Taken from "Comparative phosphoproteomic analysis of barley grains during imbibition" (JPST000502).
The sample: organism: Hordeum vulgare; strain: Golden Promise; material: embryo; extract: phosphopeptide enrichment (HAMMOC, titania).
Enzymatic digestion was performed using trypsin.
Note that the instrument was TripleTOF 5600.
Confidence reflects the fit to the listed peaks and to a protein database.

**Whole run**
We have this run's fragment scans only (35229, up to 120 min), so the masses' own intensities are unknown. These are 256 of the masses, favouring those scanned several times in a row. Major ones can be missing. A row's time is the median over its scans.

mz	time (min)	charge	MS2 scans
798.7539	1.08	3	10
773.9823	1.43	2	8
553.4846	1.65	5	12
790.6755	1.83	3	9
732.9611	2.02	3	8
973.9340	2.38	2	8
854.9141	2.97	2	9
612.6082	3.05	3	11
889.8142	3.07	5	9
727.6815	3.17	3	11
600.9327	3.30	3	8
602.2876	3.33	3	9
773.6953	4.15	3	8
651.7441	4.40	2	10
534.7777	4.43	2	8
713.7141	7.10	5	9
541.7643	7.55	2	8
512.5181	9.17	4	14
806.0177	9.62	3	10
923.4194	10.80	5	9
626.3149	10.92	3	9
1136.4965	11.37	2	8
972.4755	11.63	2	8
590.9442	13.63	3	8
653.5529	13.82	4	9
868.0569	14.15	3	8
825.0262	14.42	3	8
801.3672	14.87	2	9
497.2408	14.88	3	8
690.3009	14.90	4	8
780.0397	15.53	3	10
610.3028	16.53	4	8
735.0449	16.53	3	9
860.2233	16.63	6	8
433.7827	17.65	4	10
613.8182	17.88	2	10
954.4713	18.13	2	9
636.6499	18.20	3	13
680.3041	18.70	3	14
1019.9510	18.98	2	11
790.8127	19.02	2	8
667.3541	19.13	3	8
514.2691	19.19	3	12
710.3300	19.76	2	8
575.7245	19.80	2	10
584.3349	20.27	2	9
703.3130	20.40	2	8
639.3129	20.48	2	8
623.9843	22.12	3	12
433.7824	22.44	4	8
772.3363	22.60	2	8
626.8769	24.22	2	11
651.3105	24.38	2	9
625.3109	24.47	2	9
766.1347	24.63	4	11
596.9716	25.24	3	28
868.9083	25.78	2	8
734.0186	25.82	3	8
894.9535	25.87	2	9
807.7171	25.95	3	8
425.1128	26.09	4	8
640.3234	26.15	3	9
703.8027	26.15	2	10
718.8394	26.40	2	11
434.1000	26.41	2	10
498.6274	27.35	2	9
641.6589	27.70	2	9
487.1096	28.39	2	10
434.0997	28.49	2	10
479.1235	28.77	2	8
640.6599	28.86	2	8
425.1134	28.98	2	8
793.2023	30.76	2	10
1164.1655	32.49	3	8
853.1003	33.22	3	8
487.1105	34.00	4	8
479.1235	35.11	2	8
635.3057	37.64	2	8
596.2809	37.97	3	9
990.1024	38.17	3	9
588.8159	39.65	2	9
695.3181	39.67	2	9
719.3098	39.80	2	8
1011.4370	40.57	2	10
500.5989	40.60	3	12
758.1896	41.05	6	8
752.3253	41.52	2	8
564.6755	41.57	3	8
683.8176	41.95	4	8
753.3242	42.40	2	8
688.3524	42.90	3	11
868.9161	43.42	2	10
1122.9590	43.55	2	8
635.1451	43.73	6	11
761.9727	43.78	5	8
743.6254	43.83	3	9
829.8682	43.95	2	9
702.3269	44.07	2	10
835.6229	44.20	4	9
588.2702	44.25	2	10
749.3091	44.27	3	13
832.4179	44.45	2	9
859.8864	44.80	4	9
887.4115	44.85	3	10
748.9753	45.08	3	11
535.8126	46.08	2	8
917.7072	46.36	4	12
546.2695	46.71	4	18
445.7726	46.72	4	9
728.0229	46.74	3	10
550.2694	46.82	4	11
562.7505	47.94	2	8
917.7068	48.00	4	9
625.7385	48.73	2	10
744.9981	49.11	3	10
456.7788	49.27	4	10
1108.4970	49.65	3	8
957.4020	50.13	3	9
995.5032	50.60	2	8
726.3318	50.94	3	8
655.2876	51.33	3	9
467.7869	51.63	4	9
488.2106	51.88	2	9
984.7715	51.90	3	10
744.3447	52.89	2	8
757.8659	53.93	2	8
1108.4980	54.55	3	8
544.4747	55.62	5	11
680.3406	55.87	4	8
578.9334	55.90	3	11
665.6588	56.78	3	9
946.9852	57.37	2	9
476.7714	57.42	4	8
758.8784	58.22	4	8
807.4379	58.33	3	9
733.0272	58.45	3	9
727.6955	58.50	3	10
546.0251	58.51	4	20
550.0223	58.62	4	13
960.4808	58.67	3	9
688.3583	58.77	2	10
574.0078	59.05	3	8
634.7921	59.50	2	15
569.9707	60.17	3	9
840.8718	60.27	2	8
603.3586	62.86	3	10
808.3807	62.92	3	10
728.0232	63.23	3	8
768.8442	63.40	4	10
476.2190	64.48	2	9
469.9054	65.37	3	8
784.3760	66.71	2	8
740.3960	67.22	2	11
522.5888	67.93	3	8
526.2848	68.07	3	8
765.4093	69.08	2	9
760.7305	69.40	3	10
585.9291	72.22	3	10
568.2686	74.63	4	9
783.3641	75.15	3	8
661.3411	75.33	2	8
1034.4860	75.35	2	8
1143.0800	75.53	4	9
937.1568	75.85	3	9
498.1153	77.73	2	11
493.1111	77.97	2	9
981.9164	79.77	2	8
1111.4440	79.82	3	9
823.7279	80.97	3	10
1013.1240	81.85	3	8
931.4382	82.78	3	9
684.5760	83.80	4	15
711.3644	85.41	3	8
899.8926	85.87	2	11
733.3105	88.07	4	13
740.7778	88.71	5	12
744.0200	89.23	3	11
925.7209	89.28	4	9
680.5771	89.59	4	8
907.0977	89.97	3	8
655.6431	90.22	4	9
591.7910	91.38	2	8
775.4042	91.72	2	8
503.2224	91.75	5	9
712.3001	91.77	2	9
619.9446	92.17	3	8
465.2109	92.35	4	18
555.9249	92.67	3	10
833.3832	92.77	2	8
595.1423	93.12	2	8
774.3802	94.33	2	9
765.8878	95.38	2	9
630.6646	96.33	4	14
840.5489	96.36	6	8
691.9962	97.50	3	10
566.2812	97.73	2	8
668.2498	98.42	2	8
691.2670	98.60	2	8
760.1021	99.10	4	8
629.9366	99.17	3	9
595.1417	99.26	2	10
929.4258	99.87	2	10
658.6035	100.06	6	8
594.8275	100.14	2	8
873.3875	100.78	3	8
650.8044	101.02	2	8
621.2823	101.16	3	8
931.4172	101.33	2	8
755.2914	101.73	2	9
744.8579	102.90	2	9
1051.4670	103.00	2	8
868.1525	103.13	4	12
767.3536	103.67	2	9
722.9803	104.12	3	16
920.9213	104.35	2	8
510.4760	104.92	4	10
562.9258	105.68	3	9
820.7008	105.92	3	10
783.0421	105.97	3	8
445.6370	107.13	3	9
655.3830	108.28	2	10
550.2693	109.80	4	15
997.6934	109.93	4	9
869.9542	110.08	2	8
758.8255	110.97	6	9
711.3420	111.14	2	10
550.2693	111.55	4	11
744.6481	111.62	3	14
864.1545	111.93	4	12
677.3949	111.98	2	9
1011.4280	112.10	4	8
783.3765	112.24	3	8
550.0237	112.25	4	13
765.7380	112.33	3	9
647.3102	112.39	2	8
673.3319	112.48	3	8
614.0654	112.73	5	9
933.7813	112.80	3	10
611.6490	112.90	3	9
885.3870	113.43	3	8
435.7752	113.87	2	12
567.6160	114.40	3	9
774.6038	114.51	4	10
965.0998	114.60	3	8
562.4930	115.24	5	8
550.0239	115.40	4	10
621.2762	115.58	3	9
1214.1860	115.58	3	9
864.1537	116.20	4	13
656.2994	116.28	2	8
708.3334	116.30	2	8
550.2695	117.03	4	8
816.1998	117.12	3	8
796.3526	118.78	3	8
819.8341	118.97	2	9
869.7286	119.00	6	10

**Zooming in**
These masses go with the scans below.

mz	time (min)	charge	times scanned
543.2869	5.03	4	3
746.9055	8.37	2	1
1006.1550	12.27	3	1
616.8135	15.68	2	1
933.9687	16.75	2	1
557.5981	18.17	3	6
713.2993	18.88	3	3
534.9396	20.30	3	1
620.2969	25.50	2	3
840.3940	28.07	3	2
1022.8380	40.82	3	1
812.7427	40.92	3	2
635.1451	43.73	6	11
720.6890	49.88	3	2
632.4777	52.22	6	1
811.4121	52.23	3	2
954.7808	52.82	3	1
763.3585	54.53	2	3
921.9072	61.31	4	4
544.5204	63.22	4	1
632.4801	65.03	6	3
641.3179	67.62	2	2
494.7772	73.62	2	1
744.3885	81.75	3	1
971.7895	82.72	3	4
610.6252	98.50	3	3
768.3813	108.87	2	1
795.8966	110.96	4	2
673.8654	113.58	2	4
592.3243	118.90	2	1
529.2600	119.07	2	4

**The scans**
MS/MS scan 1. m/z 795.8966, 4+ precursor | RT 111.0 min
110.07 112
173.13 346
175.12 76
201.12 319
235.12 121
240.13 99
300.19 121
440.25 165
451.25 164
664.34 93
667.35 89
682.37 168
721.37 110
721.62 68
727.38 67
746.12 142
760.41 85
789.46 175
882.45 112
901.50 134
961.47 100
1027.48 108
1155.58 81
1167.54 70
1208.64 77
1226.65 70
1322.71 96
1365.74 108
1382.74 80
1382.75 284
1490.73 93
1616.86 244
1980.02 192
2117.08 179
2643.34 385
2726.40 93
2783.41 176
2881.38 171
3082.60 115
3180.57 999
Hits:
1. SLVGT[+79.9663]PASSALHSFEPHPIVGDAWEALRR (prob. 80%)
Annotated peaks:
175.12  y1
901.50  y7
451.25  y7²⁺
1382.75  y12
760.41  y13²⁺
1616.86  y14
1980.02  y17
2117.08  y18
2643.34  y24
2881.38  y26
1490.73  y27²⁺
201.12  b2
300.19  b3
1155.58  y10-NH3
1365.74  y12-NH3
2726.40  y25-H3PO4
2783.41  y26-H3PO4
440.25  b5-H3PO4
173.13  a2
3180.57  precursor
235.12  internal PH
110.07  imm. H

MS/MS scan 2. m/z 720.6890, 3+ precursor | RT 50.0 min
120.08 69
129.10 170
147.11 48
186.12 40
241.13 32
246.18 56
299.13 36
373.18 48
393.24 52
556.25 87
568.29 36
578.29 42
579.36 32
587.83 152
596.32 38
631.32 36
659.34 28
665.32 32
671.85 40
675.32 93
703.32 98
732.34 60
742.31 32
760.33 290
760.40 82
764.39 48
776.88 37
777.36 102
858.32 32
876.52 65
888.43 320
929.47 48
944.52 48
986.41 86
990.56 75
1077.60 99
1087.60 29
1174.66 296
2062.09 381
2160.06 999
Hits:
1. TRDGGS[+79.9663]FGKPSGGPSLSVFVK (prob. 95%)
Annotated peaks:
147.11  y1
246.18  y2
876.52  y8
990.56  y10
1077.60  y11
1174.66  y12
587.83  y12²⁺
373.18  b3
858.32  b8
986.41  b9
129.10  y1-H2O
556.25  b6-H3PO4
703.32  b7-H3PO4
760.33  b8-H3PO4
888.43  b9-H3PO4
2160.06  precursor
186.12  internal GK
120.08  imm. F

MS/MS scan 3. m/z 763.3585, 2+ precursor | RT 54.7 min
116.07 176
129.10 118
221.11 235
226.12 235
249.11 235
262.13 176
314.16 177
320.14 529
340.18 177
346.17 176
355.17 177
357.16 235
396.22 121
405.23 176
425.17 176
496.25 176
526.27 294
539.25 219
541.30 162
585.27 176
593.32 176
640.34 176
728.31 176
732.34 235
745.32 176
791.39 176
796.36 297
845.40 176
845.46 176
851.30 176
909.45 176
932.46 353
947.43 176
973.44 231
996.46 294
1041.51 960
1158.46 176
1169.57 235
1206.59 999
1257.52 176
Hits: unknown

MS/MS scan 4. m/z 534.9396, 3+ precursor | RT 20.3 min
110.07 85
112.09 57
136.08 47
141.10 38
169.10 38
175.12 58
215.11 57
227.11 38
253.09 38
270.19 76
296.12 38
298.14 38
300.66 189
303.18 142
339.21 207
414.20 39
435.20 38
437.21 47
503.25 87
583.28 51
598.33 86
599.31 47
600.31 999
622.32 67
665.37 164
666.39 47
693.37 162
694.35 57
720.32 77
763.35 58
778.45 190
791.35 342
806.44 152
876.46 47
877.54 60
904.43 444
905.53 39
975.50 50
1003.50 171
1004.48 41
Hits:
1. RLS[+79.9663]PEGALVPAEAGR (prob. 99%)
Annotated peaks:
175.12  y1
303.18  y3
503.25  y5
600.31  y6
300.66  y6²⁺
270.19  b2
720.32  b6
791.35  b7
904.43  b8
1003.50  b9
215.11  y2-NH3
583.28  y6-NH3
339.21  b3-H3PO4
622.32  b6-H3PO4
693.37  b7-H3PO4
806.44  b8-H3PO4
905.53  b9-H3PO4
763.35  a7
975.50  a9
298.14  internal PAE

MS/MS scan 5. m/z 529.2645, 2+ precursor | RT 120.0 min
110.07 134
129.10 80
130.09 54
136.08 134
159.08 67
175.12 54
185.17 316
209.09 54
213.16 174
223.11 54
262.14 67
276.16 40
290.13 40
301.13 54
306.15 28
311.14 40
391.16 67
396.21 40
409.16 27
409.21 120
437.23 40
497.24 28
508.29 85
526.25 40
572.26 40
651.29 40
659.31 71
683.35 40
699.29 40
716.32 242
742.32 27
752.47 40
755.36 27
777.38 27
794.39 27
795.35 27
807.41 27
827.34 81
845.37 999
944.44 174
Hits:
1. LVEGSYFDK (prob. 99%)
Annotated peaks:
262.14  y2
409.21  y3
572.26  y4
659.31  y5
716.32  y6
845.37  y7
944.44  y8
213.16  b2
129.10  y1-H2O
699.29  y6-NH3
827.34  y7-H2O
185.17  a2
311.14  internal YF
136.08  imm. Y

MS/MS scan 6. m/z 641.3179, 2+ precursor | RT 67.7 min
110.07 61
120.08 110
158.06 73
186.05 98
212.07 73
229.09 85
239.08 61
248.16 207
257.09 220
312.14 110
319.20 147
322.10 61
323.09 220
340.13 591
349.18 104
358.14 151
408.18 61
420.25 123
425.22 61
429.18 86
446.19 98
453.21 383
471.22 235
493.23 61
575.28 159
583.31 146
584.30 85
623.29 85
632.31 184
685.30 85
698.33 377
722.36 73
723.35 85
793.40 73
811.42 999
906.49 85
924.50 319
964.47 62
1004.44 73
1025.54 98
Hits: none found

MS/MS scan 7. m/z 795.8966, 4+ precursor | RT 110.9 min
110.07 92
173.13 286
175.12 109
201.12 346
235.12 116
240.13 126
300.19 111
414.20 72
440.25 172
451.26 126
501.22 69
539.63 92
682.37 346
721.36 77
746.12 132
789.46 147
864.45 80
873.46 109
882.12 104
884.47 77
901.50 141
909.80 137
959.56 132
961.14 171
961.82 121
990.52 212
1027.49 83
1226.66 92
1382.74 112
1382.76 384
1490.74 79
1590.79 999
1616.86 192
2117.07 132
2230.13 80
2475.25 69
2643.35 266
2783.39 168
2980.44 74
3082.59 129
Hits:
1. SLVGT[+79.9663]PASSALHSFEPHPIVGDAWEALRR (prob. 85%)
Annotated peaks:
175.12  y1
901.50  y7
451.26  y7²⁺
1382.76  y12
1616.86  y14
539.63  y14³⁺
873.46  y15²⁺
990.52  y17²⁺
2117.07  y18
2230.13  y19
2475.25  y22
2643.35  y24
961.14  y26³⁺
2980.44  y27
1490.74  y27²⁺
201.12  b2
300.19  b3
884.47  y7-NH3
864.45  y15-H2O²⁺
2783.39  y26-H3PO4
440.25  b5-H3PO4
173.13  a2
1590.79  precursor²⁺
414.20  internal PASSA
110.07  imm. H

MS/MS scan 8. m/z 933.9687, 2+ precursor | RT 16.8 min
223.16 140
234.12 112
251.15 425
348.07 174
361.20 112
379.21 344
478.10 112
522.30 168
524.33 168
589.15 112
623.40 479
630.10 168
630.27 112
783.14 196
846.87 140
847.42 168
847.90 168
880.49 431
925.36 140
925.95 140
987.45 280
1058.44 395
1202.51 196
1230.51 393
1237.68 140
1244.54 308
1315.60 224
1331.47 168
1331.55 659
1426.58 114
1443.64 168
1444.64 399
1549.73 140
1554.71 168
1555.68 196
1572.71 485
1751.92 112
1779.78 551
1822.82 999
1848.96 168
Hits:
1. DASRAEGKGDAADVHVLR (prob. 90%)
Annotated peaks:
524.33  y4
623.40  y5
880.49  y8
1237.68  y12
1751.92  y17
630.27  b6
987.45  b10
1244.54  b13

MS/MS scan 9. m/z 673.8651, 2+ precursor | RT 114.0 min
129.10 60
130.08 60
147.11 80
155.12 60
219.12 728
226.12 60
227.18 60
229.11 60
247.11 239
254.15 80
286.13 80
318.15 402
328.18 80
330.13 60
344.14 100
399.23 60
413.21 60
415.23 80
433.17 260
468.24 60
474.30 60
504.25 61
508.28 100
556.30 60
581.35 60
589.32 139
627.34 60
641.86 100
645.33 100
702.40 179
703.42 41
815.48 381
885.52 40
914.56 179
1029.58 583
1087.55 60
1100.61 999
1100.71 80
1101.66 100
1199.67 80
Hits:
1. M[+15.9949]VADVLLDDVLK (prob. 99%)
Annotated peaks:
147.11  y1
474.30  y4
589.32  y5
702.40  y6
815.48  y7
914.56  y8
1029.58  y9
1100.61  y10
1199.67  y11
247.11  b2
318.15  b3
433.17  b4
645.33  b6
1087.55  b10
129.10  y1-H2O
254.15  b3-CH4SO
468.24  b5-CH4SO
219.12  a2
641.86  precursor-CH4SO²⁺
328.18  internal DVL
330.13  internal DDV

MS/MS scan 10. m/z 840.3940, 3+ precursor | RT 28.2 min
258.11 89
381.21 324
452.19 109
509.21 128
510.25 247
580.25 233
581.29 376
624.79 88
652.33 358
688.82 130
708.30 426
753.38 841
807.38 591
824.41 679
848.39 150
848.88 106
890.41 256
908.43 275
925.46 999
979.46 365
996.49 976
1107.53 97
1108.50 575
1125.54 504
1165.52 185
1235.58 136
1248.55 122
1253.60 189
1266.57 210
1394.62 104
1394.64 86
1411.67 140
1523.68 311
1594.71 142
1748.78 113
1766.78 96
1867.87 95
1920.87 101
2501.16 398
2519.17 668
Hits:
1. DAGAHGAQVTAEGTQEATATAAEYAK (prob. 99%)
Annotated peaks:
381.21  y3
510.25  y4
581.29  y5
652.33  y6
753.38  y7
824.41  y8
925.46  y9
996.49  y10
1125.54  y11
1253.60  y12
1411.67  y14
452.19  b5
509.21  b6
580.25  b7
708.30  b8
807.38  b9
908.43  b10
979.46  b11
1108.50  b12
1165.52  b13
1266.57  b14
1394.62  b15
1523.68  b16
1594.71  b17
848.39  b18²⁺
1766.78  b19
1107.53  y11-H2O
1235.58  y12-H2O
1394.64  y14-NH3
890.41  b10-H2O
1248.55  b14-H2O
624.79  b14-H2O²⁺
688.82  b15-H2O²⁺
1748.78  b19-H2O
1920.87  b21-H2O
2519.17  precursor
258.11  internal QE

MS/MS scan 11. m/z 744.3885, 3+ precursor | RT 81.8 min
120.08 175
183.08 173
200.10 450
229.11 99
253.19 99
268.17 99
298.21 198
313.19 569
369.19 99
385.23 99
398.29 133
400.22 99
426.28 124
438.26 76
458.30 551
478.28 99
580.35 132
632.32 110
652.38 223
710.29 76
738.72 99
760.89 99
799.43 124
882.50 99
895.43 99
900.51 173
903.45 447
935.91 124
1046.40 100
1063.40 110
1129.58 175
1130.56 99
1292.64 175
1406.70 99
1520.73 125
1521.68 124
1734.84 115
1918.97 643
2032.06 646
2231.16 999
Hits:
1. AQLLATLNNYNDTFGHPITK (prob. 99%)
Annotated peaks:
458.30  y4
652.38  y6
400.22  y7²⁺
1129.58  y10
1292.64  y11
1520.73  y13
1734.84  y15
903.45  y16²⁺
1918.97  y17
2032.06  y18
200.10  b2
313.19  b3
426.28  b4
882.50  y8-H2O
183.08  b2-NH3
580.35  b6-H2O
738.72  precursor-NH3³⁺
2231.16  precursor
298.21  internal LLA
120.08  imm. F

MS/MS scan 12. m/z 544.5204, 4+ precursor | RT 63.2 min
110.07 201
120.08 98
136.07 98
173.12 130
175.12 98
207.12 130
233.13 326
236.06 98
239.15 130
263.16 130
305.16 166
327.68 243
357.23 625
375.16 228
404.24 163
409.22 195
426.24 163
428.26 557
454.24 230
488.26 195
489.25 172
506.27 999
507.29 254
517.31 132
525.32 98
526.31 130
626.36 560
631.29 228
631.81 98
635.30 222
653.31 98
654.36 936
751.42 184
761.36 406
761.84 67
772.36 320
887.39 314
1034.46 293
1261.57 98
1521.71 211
Hits:
1. TVRAPEPYNLFDHEPSFR (prob. 99%)
Annotated peaks:
175.12  y1
409.22  y3
506.27  y4
635.30  y5
772.36  y6
887.39  y7
1034.46  y8
631.29  y10²⁺
1521.71  y12
761.36  y12²⁺
357.23  b3
428.26  b4
525.32  b5
263.16  b5²⁺
654.36  b6
327.68  b6²⁺
751.42  b7
305.16  y2-NH3
488.26  y4-H2O
489.25  y4-NH3
375.16  internal PYN
454.24  internal RAPE
110.07  imm. H
120.08  imm. F

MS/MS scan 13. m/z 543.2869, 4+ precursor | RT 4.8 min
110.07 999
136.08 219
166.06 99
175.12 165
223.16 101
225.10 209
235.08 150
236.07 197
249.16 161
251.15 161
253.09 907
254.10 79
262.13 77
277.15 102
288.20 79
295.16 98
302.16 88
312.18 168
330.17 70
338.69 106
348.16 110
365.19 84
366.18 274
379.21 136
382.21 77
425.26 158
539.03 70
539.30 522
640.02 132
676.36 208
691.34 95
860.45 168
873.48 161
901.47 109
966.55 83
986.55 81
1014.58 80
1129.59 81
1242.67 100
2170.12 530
Hits:
1. DHLYLEREPLVEHNIHR (prob. 99%)
Annotated peaks:
175.12  y1
312.18  y2
425.26  y3
539.30  y4
676.36  y5
338.69  y5²⁺
302.16  y7³⁺
640.02  y15³⁺
253.09  b2
366.18  b3
295.16  y2-NH3
330.17  y5-NH3²⁺
235.08  b2-H2O
348.16  b3-H2O
225.10  a2
539.03  precursor-NH3⁴⁺
2170.12  precursor
223.16  internal HL-CO
249.16  internal LY-CO
251.15  internal HL
277.15  internal LY
365.19  internal HNI
110.07  imm. H

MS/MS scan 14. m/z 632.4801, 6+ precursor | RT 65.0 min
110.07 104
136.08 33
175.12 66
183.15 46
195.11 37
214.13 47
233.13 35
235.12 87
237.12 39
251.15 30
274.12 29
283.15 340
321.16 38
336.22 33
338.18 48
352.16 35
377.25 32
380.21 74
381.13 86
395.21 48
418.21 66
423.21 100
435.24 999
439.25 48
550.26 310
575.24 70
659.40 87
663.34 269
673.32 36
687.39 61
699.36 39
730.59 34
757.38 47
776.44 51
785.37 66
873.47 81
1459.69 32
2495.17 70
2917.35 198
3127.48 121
Hits:
1. RGS[+79.9663]PPPIPHENHM[+15.9949]LPHLHVDHPPPMPLLDPYR (prob. 65%)
2. RGS[+79.9663]PPPIPHENHMLPHLHVDHPPPM[+15.9949]PLLDPYR (prob. 20%)
Positional isomers that this scan does not fully resolve.
Annotated peaks under the best match:
175.12  y1
338.18  y2
435.24  y3
550.26  y4
663.34  y5
776.44  y6
873.47  y7
214.13  b2
381.13  b3
575.24  b5
785.37  b7
2495.17  b21
2917.35  b25
3127.48  b27
321.16  y2-NH3
418.21  y3-NH3
283.15  b3-H3PO4
380.21  b4-H3PO4
687.39  b7-H3PO4
757.38  a7
195.11  internal PP
235.12  internal PH
251.15  internal HL
352.16  internal HVD
423.21  internal PPPM
699.36  internal PHLHVD
110.07  imm. H
136.08  imm. Y

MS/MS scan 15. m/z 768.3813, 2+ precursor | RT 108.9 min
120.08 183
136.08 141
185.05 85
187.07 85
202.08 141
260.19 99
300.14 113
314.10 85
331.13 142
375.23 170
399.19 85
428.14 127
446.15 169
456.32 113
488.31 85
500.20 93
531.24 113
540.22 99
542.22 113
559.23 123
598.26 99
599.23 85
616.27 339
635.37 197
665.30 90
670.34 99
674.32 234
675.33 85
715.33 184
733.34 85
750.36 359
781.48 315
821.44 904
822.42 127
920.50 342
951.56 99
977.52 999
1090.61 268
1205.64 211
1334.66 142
Hits:
1. SNEDLGVGEFLDLK (prob. 99%)
Annotated peaks:
260.19  y2
375.23  y3
488.31  y4
635.37  y5
821.44  y7
920.50  y8
977.52  y9
1090.61  y10
1205.64  y11
1334.66  y12
202.08  b2
331.13  b3
446.15  b4
559.23  b5
715.33  b7
185.05  b2-NH3
314.10  b3-NH3
428.14  b4-H2O
542.22  b5-NH3
599.23  b6-NH3
187.07  internal GE
120.08  imm. F

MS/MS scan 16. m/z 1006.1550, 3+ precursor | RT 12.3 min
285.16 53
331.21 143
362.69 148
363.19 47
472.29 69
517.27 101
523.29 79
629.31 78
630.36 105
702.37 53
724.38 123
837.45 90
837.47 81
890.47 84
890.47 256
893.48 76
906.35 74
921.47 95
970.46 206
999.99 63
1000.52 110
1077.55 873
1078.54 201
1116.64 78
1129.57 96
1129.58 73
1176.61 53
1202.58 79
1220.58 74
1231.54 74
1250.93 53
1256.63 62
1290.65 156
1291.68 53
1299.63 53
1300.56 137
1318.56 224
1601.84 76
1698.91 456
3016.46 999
Hits:
1. S[+79.9663]SKPAEPEPDISPPTINVPELSFEDLK (prob. 45%)
2. SS[+79.9663]KPAEPEPDISPPTINVPELSFEDLK (prob. 45%)
Positional isomers that this scan does not fully resolve.
Annotated peaks under the best match:
1077.55  y9
1176.61  y10
1290.65  y11
702.37  y12²⁺
1601.84  y14
1698.91  y15
893.48  y16²⁺
906.35  b8
1231.54  b11
1318.56  b12
970.46  b18²⁺
285.16  b3-H3PO4
1220.58  b12-H3PO4
1300.56  b12-H2O
921.47  b18-H3PO4²⁺
3016.46  precursor
523.29  internal PPTIN

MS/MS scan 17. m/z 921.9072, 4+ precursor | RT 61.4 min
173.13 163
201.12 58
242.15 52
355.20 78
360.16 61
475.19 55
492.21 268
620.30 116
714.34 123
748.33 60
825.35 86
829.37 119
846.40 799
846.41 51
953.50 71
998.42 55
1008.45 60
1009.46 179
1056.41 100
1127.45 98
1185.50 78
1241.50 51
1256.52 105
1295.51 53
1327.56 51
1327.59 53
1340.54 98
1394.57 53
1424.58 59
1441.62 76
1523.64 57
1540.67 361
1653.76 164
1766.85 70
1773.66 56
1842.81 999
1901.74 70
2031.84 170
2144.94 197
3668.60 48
Hits:
1. SIDEC[+57.0215]VRAAC[+57.0215]YAANVIIQRS[+79.9663]GC[+57.0215]TYPEKPDFN (prob. 25%)
2. SIDEC[+57.0215]VRAAC[+57.0215]Y[+79.9663]AANVIIQRSGC[+57.0215]TYPEKPDFN (prob. 20%)
3. S[+79.9663]IDEC[+57.0215]VRAAC[+57.0215]YAANVIIQRSGC[+57.0215]TYPEKPDFN (prob. 10%)
Positional isomers that this scan does not fully resolve.
Annotated peaks under the best match:
492.21  y4
620.30  y5
846.40  y7
1009.46  y8
1327.56  y11
201.12  b2
475.19  y4-NH3
829.37  y7-NH3
173.13  a2
1842.81  precursor²⁺
355.20  internal PEK
714.34  internal PEKPDF

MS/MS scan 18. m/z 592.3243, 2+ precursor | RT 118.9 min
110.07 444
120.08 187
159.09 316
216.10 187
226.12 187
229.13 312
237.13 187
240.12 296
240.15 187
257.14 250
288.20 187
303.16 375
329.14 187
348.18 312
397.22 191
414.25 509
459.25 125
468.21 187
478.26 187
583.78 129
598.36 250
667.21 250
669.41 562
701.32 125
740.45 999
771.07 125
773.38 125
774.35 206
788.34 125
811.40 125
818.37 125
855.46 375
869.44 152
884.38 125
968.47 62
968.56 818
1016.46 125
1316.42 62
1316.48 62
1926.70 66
Hits:
1. NTLDAAAIPAAR (prob. 99%)
Annotated peaks:
414.25  y4
598.36  y6
669.41  y7
740.45  y8
855.46  y9
968.56  y10
216.10  b2
229.13  y2-NH3
397.22  y4-NH3

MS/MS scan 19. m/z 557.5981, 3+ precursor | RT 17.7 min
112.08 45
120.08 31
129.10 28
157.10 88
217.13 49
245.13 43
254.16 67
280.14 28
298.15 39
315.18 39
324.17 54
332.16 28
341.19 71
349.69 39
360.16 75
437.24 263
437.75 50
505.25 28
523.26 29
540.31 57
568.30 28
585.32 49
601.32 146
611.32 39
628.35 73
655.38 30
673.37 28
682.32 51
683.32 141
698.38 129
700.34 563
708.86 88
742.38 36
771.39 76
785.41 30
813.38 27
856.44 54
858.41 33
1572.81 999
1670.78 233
Hits:
1. RPSPFDASPFRAS[+79.9663]R (prob. 98%)
Annotated peaks:
813.38  y6
254.16  b2
341.19  b3
585.32  b5
700.34  b6
771.39  b7
858.41  b8
315.18  y3-H3PO4
437.24  y8-H3PO4²⁺
708.86  y13-H3PO4²⁺
324.17  b3-NH3
568.30  b5-NH3
682.32  b6-H2O
683.32  b6-NH3
1670.78  precursor
332.16  internal SPF
360.16  internal PFD
120.08  imm. F

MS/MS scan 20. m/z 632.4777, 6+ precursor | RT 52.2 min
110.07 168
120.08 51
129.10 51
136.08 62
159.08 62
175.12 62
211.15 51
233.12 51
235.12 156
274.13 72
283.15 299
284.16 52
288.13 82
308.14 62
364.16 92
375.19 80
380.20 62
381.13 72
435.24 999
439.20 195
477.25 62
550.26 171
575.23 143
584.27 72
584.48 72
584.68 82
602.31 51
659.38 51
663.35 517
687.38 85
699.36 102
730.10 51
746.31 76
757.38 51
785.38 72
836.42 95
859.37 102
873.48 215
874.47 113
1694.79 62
Hits:
1. RGS[+79.9663]PPPIPHENHM[+15.9949]LPHLHVDHPPPMPLLDPYR (prob. 45%)
2. RGS[+79.9663]PPPIPHENHMLPHLHVDHPPPM[+15.9949]PLLDPYR (prob. 45%)
Positional isomers that this scan does not fully resolve.
Annotated peaks under the best match:
175.12  y1
435.24  y3
550.26  y4
663.35  y5
873.48  y7
381.13  b3
575.23  b5
785.38  b7
283.15  b3-H3PO4
380.20  b4-H3PO4
477.25  b5-H3PO4
687.38  b7-H3PO4
757.38  a7
235.12  internal PH
364.16  internal PHE
699.36  internal PHLHVD
110.07  imm. H
136.08  imm. Y

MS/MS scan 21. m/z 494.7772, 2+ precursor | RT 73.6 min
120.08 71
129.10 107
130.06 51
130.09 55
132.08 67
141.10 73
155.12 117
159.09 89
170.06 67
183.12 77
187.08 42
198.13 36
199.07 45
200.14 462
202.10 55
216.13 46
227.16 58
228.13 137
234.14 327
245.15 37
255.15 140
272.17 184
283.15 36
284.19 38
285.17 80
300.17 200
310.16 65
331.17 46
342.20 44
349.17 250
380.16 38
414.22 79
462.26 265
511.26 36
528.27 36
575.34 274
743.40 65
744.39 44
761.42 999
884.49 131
Hits:
1. QVWLLDSK (prob. 99%)
Annotated peaks:
234.14  y2
349.17  y3
462.26  y4
575.34  y5
761.42  y6
228.13  b2
414.22  b3
129.10  y1-H2O
130.09  y1-NH3
743.40  y6-H2O
744.39  y6-NH3
200.14  a2
272.17  internal WL-CO
300.17  internal WL
342.20  internal LLD
159.09  imm. W

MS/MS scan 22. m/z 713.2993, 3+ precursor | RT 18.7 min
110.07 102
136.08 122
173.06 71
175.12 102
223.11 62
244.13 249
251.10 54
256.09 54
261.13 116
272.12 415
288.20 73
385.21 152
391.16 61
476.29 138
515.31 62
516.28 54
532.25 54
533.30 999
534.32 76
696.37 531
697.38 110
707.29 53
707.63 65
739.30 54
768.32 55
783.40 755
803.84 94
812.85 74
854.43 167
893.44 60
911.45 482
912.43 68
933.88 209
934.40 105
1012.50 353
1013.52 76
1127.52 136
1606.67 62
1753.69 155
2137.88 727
Hits:
1. DGVIM[+15.9949]AC[+305.0682]DTGASYGSTLR (prob. 90%)
Annotated peaks:
175.12  y1
288.20  y2
476.29  y4
533.30  y5
696.37  y6
783.40  y7
854.43  y8
911.45  y9
1012.50  y10
1127.52  y11
768.32  y12²⁺
1606.67  y13
803.84  y13²⁺
1753.69  y14
933.88  y15²⁺
272.12  b3
385.21  b4
532.25  b5
516.28  y5-NH3
893.44  y9-H2O
244.13  a3
707.29  precursor-H2O³⁺
707.63  precursor-NH3³⁺
2137.88  precursor
223.11  internal SY-CO
251.10  internal SY
261.13  internal IM[+15.9949]

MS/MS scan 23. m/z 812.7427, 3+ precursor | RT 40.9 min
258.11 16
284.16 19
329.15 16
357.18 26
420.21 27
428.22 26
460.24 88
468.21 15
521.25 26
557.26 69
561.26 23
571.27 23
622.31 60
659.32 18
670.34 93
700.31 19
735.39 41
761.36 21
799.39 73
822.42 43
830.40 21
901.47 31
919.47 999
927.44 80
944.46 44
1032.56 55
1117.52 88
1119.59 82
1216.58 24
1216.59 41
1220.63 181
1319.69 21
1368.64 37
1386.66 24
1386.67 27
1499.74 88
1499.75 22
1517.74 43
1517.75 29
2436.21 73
Hits:
1. VGAEAELEQW[+3.9949]VTSLPSLTTGESK (prob. 90%)
Annotated peaks:
420.21  y4
521.25  y5
622.31  y6
735.39  y7
822.42  y8
919.47  y9
460.24  y9²⁺
1032.56  y10
1119.59  y11
1220.63  y12
1319.69  y13
357.18  b4
428.22  b5
557.26  b6
670.34  b7
799.39  b8
927.44  b9
1117.52  b10
1216.59  b11
1517.75  b14
901.47  y9-H2O
1386.66  b13-H2O
1499.74  b14-H2O
2436.21  precursor

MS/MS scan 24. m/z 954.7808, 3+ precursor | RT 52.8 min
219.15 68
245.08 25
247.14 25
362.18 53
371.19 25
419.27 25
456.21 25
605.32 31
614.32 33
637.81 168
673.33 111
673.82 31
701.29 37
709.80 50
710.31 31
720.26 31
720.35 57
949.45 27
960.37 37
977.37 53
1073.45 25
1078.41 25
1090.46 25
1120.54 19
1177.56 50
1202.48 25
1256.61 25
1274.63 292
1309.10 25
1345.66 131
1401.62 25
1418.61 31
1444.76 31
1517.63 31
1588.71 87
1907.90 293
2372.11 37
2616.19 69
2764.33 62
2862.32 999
Hits:
1. FVDENDQELEQAVAPGSDVVDDASGKK (prob. 90%)
Annotated peaks:
419.27  y4
605.32  y6
720.35  y7
1120.54  y11
1177.56  y12
1274.63  y13
637.81  y13²⁺
1345.66  y14
673.33  y14²⁺
1444.76  y15
2372.11  y23
2616.19  y25
247.14  b2
977.37  b8
1090.46  b9
1418.61  b12
1588.71  b14
1256.61  y13-H2O
960.37  b8-NH3
1073.45  b9-NH3
1202.48  b10-NH3
219.15  a2
2862.32  precursor
371.19  internal QEL
456.21  internal PGSDV

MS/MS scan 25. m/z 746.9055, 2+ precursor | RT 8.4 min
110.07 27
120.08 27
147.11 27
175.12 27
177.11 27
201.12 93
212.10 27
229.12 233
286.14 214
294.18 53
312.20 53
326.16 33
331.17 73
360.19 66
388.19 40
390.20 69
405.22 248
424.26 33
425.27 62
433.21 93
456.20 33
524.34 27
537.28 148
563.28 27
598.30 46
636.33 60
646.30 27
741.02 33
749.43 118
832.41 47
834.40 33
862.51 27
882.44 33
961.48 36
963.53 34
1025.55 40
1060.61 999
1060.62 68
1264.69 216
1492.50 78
Hits:
1. VEGFPTILVFGADK (prob. 99%)
Annotated peaks:
147.11  y1
390.20  y4
636.33  y6
749.43  y7
862.51  y8
1060.61  y10
1264.69  y12
229.12  b2
286.14  b3
433.21  b4
201.12  a2
405.22  a4
425.27  internal PTIL
524.34  internal PTILV
120.08  imm. F

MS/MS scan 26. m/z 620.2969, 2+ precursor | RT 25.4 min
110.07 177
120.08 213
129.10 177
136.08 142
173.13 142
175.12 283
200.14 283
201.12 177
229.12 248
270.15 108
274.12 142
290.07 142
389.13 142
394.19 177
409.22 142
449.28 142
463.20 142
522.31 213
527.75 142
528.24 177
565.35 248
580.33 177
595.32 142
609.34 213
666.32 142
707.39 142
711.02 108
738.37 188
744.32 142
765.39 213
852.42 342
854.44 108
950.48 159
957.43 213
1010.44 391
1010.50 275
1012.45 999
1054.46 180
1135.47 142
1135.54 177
Hits:
1. NLC[+57.0215]NESIFSR (prob. 90%)
Annotated peaks:
175.12  y1
409.22  y3
522.31  y4
609.34  y5
738.37  y6
852.42  y7
1012.45  y8
200.14  a2

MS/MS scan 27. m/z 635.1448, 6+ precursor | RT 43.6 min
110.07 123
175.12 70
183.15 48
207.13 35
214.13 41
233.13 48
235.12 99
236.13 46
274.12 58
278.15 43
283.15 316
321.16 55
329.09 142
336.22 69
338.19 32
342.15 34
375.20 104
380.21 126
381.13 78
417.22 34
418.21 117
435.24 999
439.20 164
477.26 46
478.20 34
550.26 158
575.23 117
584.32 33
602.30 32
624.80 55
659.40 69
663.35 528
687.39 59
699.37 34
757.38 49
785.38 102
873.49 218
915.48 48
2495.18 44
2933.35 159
Hits:
1. RGS[+79.9663]PPPIPHENHM[+15.9949]LPHLHVDHPPPM[+15.9949]PLLDPYR (prob. 90%)
Annotated peaks:
175.12  y1
338.19  y2
435.24  y3
550.26  y4
663.35  y5
873.49  y7
214.13  b2
381.13  b3
575.23  b5
785.38  b7
2495.18  b21
2933.35  b25
321.16  y2-NH3
417.22  y3-H2O
418.21  y3-NH3
283.15  b3-H3PO4
380.21  b4-H3PO4
477.26  b5-H3PO4
687.39  b7-H3PO4
757.38  a7
207.13  internal PH-CO
235.12  internal PH
342.15  internal PPM[+15.9949]
439.20  internal PPPM[+15.9949]
110.07  imm. H

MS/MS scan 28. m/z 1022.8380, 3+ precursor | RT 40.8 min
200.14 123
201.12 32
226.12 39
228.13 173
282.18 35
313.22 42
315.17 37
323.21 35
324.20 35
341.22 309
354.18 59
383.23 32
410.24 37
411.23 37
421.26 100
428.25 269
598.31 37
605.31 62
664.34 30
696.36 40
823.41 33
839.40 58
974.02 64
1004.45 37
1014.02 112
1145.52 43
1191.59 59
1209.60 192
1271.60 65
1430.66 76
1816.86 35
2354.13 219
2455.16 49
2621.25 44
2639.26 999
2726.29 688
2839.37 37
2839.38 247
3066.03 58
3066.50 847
Hits:
1. NLLSPSTPFFFNTLYDPYREGADFVR (prob. 90%)
Annotated peaks:
421.26  y3
664.34  y6
1209.60  y10
605.31  y10²⁺
2354.13  y19
2455.16  y20
1271.60  y21²⁺
2639.26  y22
2726.29  y23
2839.37  y24
228.13  b2
341.22  b3
428.25  b4
1191.59  y10-H2O
2621.25  y22-H2O
323.21  b3-H2O
324.20  b3-NH3
410.24  b4-H2O
411.23  b4-NH3
696.36  b7-NH3
200.14  a2
313.22  a3
3066.50  precursor
201.12  internal LS

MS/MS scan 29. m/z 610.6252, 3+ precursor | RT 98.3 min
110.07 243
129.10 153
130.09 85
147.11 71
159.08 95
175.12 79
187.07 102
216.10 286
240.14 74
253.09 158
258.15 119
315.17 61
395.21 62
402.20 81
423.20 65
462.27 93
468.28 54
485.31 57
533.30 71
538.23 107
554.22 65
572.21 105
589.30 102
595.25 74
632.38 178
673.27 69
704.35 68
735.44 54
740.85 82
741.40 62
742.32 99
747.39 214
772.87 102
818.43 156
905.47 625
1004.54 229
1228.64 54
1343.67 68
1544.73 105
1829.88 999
Hits:
1. DAVHDGFDM[+15.9949]NARPLQK (prob. 99%)
Annotated peaks:
147.11  y1
485.31  y4
704.35  y12²⁺
1544.73  y13
772.87  y13²⁺
187.07  b2
423.20  b4
538.23  b5
595.25  b6
742.32  b7
673.27  b12²⁺
129.10  y1-H2O
130.09  y1-NH3
468.28  y4-NH3
1228.64  y11-CH4SO
1343.67  y12-CH4SO
159.08  a2
258.15  a3
1829.88  precursor
110.07  imm. H

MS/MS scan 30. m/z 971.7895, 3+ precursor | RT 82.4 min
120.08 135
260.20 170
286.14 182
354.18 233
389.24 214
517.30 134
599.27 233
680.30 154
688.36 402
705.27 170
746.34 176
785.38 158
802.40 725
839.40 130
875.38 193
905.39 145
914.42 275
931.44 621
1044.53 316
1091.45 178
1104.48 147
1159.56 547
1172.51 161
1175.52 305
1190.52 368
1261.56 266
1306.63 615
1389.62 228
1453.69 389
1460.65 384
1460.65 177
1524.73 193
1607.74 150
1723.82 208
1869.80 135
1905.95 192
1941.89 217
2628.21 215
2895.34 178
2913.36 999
Hits:
1. GVEPSEFEDTVAQAFFDLENGNQELK (prob. 99%)
Annotated peaks:
260.20  y2
389.24  y3
517.30  y4
688.36  y6
802.40  y7
931.44  y8
1044.53  y9
1159.56  y10
1306.63  y11
1453.69  y12
1524.73  y13
1723.82  y15
2628.21  y23
286.14  b3
599.27  b6
746.34  b7
875.38  b8
1091.45  b10
1190.52  b11
1261.56  b12
1389.62  b13
1460.65  b14
1869.80  b17
785.38  y7-NH3
914.42  y8-NH3
1905.95  y17-H2O
1172.51  b11-H2O
705.27  internal PSEFED
120.08  imm. F

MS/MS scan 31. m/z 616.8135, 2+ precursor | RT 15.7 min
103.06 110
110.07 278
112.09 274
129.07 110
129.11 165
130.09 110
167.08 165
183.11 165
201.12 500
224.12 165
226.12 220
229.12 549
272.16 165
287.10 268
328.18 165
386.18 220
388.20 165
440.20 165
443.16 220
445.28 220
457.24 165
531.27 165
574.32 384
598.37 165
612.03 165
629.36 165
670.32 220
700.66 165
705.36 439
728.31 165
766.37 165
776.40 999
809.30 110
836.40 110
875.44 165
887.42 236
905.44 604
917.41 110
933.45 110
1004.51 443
Hits:
1. EVVEAMEGQLK (prob. 99%)
Annotated peaks:
445.28  y4
574.32  y5
705.36  y6
776.40  y7
905.44  y8
1004.51  y9
328.18  b3
457.24  b4
887.42  y8-H2O
201.12  a2

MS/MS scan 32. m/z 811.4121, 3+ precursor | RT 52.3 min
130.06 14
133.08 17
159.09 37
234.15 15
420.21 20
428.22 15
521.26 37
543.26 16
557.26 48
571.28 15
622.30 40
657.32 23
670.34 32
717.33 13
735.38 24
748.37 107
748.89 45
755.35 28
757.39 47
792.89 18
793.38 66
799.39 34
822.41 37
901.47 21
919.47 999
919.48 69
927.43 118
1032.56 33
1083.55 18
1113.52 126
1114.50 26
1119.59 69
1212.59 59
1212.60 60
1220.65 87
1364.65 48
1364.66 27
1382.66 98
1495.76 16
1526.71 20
Compared with scan 23, this peptide measures about 3.99 Da lighter. Recurring here: that scan's y5, y6, y7, y8, y9, y10, y11 and y12. Shifted by that mass: that scan's b10 to 1113.52, b11 to 1212.59.
Hits:
1. VGAEAELEQWVTSLPSLTTGESK (prob. 99%)
Annotated peaks:
234.15  y2
420.21  y4
521.26  y5
622.30  y6
735.38  y7
822.41  y8
919.47  y9
1032.56  y10
1119.59  y11
1220.65  y12
428.22  b5
557.26  b6
670.34  b7
799.39  b8
927.43  b9
1113.52  b10
1212.59  b11
901.47  y9-H2O
1382.66  b13-H2O
1495.76  b14-H2O
159.09  imm. W

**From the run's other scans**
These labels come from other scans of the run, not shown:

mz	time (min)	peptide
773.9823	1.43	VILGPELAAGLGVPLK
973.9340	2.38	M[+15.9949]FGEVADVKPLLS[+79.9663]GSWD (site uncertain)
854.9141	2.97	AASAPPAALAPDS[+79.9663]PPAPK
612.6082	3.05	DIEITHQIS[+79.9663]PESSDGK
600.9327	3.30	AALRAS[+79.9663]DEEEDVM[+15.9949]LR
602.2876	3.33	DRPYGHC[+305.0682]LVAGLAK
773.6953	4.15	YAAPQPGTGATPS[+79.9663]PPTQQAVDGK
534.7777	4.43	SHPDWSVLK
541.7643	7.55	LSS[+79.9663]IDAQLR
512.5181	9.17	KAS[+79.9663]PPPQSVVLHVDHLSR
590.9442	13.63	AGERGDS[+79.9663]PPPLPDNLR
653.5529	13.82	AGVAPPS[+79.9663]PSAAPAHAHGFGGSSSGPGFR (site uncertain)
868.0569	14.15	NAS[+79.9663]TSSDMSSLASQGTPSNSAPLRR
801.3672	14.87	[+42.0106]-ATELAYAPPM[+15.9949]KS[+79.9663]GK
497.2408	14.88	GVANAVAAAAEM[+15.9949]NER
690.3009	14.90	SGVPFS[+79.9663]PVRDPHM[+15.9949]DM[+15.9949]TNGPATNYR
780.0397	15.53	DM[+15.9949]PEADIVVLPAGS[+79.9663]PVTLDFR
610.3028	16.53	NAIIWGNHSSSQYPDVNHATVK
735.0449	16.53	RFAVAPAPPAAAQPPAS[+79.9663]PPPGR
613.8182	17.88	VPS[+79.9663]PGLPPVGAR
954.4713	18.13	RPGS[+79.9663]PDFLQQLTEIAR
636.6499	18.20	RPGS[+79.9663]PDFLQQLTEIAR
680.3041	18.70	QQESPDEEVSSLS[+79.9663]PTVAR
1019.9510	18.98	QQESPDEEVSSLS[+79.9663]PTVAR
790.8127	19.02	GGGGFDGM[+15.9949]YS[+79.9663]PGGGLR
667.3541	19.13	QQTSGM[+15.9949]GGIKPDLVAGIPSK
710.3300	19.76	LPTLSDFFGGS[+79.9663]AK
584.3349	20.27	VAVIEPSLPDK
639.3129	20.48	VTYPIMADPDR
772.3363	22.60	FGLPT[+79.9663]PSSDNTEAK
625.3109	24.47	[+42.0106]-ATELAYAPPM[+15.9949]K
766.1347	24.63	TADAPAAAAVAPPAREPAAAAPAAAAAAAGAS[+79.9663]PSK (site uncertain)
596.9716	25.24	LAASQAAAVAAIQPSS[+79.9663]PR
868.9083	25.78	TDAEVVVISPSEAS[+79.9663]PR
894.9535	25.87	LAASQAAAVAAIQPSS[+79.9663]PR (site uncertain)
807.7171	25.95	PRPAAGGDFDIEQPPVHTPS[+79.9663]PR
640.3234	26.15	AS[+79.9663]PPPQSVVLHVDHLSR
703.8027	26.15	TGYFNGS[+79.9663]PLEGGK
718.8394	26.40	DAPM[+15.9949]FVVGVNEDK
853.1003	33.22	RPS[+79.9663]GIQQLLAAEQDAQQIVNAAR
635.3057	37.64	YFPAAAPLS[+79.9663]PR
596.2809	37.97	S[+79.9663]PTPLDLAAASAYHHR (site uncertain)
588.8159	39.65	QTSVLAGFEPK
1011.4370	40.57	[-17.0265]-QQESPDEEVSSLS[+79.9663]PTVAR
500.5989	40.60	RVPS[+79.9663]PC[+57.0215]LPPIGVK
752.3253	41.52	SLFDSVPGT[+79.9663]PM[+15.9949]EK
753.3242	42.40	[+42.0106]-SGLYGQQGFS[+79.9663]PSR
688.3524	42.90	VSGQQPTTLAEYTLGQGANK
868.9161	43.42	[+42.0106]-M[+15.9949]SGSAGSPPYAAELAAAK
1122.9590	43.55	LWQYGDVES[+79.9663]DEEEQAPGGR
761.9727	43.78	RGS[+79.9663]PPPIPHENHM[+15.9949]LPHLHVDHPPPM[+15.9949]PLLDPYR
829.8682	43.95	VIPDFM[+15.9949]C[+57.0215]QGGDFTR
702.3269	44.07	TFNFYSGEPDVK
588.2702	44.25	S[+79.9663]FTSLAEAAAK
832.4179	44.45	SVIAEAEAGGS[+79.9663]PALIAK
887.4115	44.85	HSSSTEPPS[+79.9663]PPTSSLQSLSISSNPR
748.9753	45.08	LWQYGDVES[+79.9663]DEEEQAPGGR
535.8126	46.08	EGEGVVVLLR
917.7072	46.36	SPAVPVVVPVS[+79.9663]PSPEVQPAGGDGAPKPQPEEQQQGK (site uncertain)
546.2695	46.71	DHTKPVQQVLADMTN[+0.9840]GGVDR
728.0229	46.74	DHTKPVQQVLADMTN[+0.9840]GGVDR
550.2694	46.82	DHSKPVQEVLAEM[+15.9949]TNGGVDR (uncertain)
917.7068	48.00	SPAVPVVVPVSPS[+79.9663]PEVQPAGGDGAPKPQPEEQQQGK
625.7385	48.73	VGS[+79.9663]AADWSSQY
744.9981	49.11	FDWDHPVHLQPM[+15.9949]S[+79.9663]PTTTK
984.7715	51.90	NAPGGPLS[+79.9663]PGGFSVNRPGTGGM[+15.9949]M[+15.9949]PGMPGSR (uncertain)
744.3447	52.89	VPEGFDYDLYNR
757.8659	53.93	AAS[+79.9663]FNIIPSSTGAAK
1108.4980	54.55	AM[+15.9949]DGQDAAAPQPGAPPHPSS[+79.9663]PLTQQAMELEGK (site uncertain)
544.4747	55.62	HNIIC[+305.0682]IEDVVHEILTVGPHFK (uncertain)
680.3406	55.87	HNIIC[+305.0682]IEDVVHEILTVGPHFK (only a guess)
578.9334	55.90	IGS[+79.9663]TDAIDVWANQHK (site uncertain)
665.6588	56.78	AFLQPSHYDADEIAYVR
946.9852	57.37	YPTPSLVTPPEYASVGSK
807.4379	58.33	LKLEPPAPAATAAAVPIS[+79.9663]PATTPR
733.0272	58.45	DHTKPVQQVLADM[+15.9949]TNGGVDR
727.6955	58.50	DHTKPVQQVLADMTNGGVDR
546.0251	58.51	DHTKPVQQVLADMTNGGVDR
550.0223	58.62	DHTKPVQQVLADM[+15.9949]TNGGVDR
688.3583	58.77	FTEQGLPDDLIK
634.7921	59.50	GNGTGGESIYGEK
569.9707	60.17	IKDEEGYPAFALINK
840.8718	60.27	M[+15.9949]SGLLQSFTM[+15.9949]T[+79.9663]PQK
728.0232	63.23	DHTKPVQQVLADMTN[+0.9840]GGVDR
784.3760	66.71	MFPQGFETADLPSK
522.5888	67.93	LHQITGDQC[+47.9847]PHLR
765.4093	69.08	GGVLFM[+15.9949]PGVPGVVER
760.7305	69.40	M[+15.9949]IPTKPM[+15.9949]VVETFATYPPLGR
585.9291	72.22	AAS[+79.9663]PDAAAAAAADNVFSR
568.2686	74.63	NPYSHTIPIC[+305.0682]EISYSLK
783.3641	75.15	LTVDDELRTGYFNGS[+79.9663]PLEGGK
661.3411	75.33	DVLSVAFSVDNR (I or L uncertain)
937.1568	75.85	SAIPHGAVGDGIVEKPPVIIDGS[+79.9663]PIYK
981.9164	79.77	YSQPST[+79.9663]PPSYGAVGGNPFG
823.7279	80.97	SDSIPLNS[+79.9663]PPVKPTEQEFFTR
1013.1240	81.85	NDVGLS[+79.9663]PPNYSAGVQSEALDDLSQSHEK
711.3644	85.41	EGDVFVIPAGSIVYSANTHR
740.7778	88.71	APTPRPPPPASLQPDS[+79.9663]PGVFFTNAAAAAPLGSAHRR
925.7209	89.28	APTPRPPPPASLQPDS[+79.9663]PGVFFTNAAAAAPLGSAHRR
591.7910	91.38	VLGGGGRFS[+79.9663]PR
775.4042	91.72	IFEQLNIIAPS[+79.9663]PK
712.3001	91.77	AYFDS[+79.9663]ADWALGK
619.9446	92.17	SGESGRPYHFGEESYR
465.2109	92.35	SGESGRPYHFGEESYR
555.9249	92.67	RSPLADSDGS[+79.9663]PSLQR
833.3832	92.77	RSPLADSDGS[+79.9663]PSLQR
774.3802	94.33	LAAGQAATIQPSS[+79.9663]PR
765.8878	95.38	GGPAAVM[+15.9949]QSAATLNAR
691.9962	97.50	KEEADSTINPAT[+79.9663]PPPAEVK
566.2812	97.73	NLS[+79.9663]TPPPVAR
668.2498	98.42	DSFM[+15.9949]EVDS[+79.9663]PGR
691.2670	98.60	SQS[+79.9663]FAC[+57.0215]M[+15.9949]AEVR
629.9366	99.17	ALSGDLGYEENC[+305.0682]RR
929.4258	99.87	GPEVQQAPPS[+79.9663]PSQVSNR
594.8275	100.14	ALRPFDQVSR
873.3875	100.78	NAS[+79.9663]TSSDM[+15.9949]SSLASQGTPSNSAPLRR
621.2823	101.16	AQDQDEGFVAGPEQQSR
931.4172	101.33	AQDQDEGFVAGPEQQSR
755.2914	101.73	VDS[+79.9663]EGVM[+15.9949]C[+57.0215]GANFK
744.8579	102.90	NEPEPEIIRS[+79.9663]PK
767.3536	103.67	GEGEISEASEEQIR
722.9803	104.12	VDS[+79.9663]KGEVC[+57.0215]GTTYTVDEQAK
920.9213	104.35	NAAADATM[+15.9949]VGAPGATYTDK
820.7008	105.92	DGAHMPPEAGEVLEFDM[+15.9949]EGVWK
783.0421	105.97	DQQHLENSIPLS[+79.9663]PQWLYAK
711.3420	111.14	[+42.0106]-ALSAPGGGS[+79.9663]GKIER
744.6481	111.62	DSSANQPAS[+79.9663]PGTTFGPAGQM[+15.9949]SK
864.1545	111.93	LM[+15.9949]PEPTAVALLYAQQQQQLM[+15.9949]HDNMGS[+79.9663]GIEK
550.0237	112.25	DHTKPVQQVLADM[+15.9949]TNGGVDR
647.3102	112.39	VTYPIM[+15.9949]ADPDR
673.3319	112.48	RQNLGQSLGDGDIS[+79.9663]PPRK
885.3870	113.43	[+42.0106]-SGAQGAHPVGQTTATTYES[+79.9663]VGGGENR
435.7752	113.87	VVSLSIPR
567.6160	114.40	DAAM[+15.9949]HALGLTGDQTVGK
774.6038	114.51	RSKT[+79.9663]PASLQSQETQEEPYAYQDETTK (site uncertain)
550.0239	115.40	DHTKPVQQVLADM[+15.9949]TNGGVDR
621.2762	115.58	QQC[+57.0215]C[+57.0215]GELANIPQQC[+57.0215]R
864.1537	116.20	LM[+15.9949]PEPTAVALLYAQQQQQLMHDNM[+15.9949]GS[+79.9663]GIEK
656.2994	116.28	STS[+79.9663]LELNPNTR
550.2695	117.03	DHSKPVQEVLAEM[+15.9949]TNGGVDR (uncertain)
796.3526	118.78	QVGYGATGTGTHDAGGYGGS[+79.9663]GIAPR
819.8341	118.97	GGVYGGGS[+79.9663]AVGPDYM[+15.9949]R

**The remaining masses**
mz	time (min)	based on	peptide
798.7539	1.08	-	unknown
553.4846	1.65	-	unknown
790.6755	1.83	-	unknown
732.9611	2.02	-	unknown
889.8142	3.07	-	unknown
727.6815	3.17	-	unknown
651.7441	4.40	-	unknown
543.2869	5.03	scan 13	DHLYLEREPLVEHNIHR
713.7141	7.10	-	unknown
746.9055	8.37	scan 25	VEGFPTILVFGADK
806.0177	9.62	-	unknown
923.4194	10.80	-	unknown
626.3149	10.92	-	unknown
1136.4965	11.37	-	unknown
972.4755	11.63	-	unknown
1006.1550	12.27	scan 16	S[+79.9663]SKPAEPEPDISPPTINVPELSFEDLK (site uncertain)
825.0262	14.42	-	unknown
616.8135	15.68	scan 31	EVVEAMEGQLK
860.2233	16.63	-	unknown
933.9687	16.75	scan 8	DASRAEGKGDAADVHVLR
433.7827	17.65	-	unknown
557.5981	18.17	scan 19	RPSPFDASPFRAS[+79.9663]R
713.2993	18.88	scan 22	DGVIM[+15.9949]AC[+305.0682]DTGASYGSTLR
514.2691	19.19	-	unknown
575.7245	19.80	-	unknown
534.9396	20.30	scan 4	RLS[+79.9663]PEGALVPAEAGR
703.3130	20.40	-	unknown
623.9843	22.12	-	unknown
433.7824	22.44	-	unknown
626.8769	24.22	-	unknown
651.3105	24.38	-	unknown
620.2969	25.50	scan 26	NLC[+57.0215]NESIFSR
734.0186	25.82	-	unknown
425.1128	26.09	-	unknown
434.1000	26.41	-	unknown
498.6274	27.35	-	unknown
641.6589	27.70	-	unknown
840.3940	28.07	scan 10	DAGAHGAQVTAEGTQEATATAAEYAK
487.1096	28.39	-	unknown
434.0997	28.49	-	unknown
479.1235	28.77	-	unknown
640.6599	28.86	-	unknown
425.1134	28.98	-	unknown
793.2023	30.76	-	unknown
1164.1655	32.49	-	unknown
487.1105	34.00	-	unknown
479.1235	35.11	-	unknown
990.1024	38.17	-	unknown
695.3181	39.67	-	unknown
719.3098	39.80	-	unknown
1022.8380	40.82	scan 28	NLLSPSTPFFFNTLYDPYREGADFVR
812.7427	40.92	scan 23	VGAEAELEQW[+3.9949]VTSLPSLTTGESK
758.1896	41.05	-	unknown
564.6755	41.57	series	likely a PEG-type polymer or detergent, in a series with steps of C2H4O
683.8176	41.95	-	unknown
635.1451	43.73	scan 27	RGS[+79.9663]PPPIPHENHM[+15.9949]LPHLHVDHPPPM[+15.9949]PLLDPYR
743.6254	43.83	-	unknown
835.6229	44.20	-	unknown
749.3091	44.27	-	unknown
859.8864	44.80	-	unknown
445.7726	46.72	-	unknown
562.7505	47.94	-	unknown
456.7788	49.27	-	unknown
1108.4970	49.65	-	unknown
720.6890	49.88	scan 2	TRDGGS[+79.9663]FGKPSGGPSLSVFVK
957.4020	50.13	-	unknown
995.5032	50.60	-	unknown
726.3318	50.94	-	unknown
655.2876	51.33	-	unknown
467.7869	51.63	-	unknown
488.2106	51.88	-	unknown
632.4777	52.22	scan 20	RGS[+79.9663]PPPIPHENHM[+15.9949]LPHLHVDHPPPMPLLDPYR (site uncertain)
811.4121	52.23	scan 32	VGAEAELEQWVTSLPSLTTGESK
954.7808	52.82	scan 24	FVDENDQELEQAVAPGSDVVDDASGKK
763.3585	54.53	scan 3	unknown
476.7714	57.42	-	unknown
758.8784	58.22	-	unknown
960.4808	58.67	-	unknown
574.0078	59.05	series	likely a PEG-type polymer or detergent, in a series with steps of C2H4O
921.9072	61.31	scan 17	SIDEC[+57.0215]VRAAC[+57.0215]YAANVIIQRS[+79.9663]GC[+57.0215]TYPEKPDFN (only a guess)
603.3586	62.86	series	likely a PEG-type polymer or detergent, in a series with steps of C2H4O
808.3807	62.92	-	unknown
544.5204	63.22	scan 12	TVRAPEPYNLFDHEPSFR
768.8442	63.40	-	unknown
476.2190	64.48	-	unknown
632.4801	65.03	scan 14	RGS[+79.9663]PPPIPHENHM[+15.9949]LPHLHVDHPPPMPLLDPYR (site uncertain)
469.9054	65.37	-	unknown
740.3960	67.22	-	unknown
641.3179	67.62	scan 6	unknown
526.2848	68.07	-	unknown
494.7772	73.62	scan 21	QVWLLDSK
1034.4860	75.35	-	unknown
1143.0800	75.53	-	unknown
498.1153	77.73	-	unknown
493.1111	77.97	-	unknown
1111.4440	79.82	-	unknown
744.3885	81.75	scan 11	AQLLATLNNYNDTFGHPITK
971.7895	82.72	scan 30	GVEPSEFEDTVAQAFFDLENGNQELK
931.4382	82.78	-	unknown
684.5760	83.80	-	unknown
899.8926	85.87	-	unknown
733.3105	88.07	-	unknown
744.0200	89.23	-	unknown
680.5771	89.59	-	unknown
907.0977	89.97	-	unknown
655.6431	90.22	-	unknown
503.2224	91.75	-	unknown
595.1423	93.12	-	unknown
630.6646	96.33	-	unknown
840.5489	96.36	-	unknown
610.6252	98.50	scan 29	DAVHDGFDM[+15.9949]NARPLQK
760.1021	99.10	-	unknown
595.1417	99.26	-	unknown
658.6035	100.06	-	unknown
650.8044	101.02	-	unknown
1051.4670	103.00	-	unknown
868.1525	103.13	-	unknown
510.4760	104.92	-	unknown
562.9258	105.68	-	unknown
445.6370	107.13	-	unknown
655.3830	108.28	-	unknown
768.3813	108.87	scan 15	SNEDLGVGEFLDLK
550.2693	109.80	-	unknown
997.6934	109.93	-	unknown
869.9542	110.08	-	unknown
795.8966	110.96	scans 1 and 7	SLVGT[+79.9663]PASSALHSFEPHPIVGDAWEALRR
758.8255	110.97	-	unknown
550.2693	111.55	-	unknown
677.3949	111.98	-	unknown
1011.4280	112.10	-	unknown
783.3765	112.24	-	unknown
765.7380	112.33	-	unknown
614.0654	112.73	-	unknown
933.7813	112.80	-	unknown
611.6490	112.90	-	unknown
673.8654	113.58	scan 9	M[+15.9949]VADVLLDDVLK
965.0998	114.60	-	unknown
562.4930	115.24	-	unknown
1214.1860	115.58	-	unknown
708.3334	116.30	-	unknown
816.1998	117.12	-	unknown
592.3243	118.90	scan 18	NTLDAAAIPAAR
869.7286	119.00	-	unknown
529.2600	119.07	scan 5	LVEGSYFDK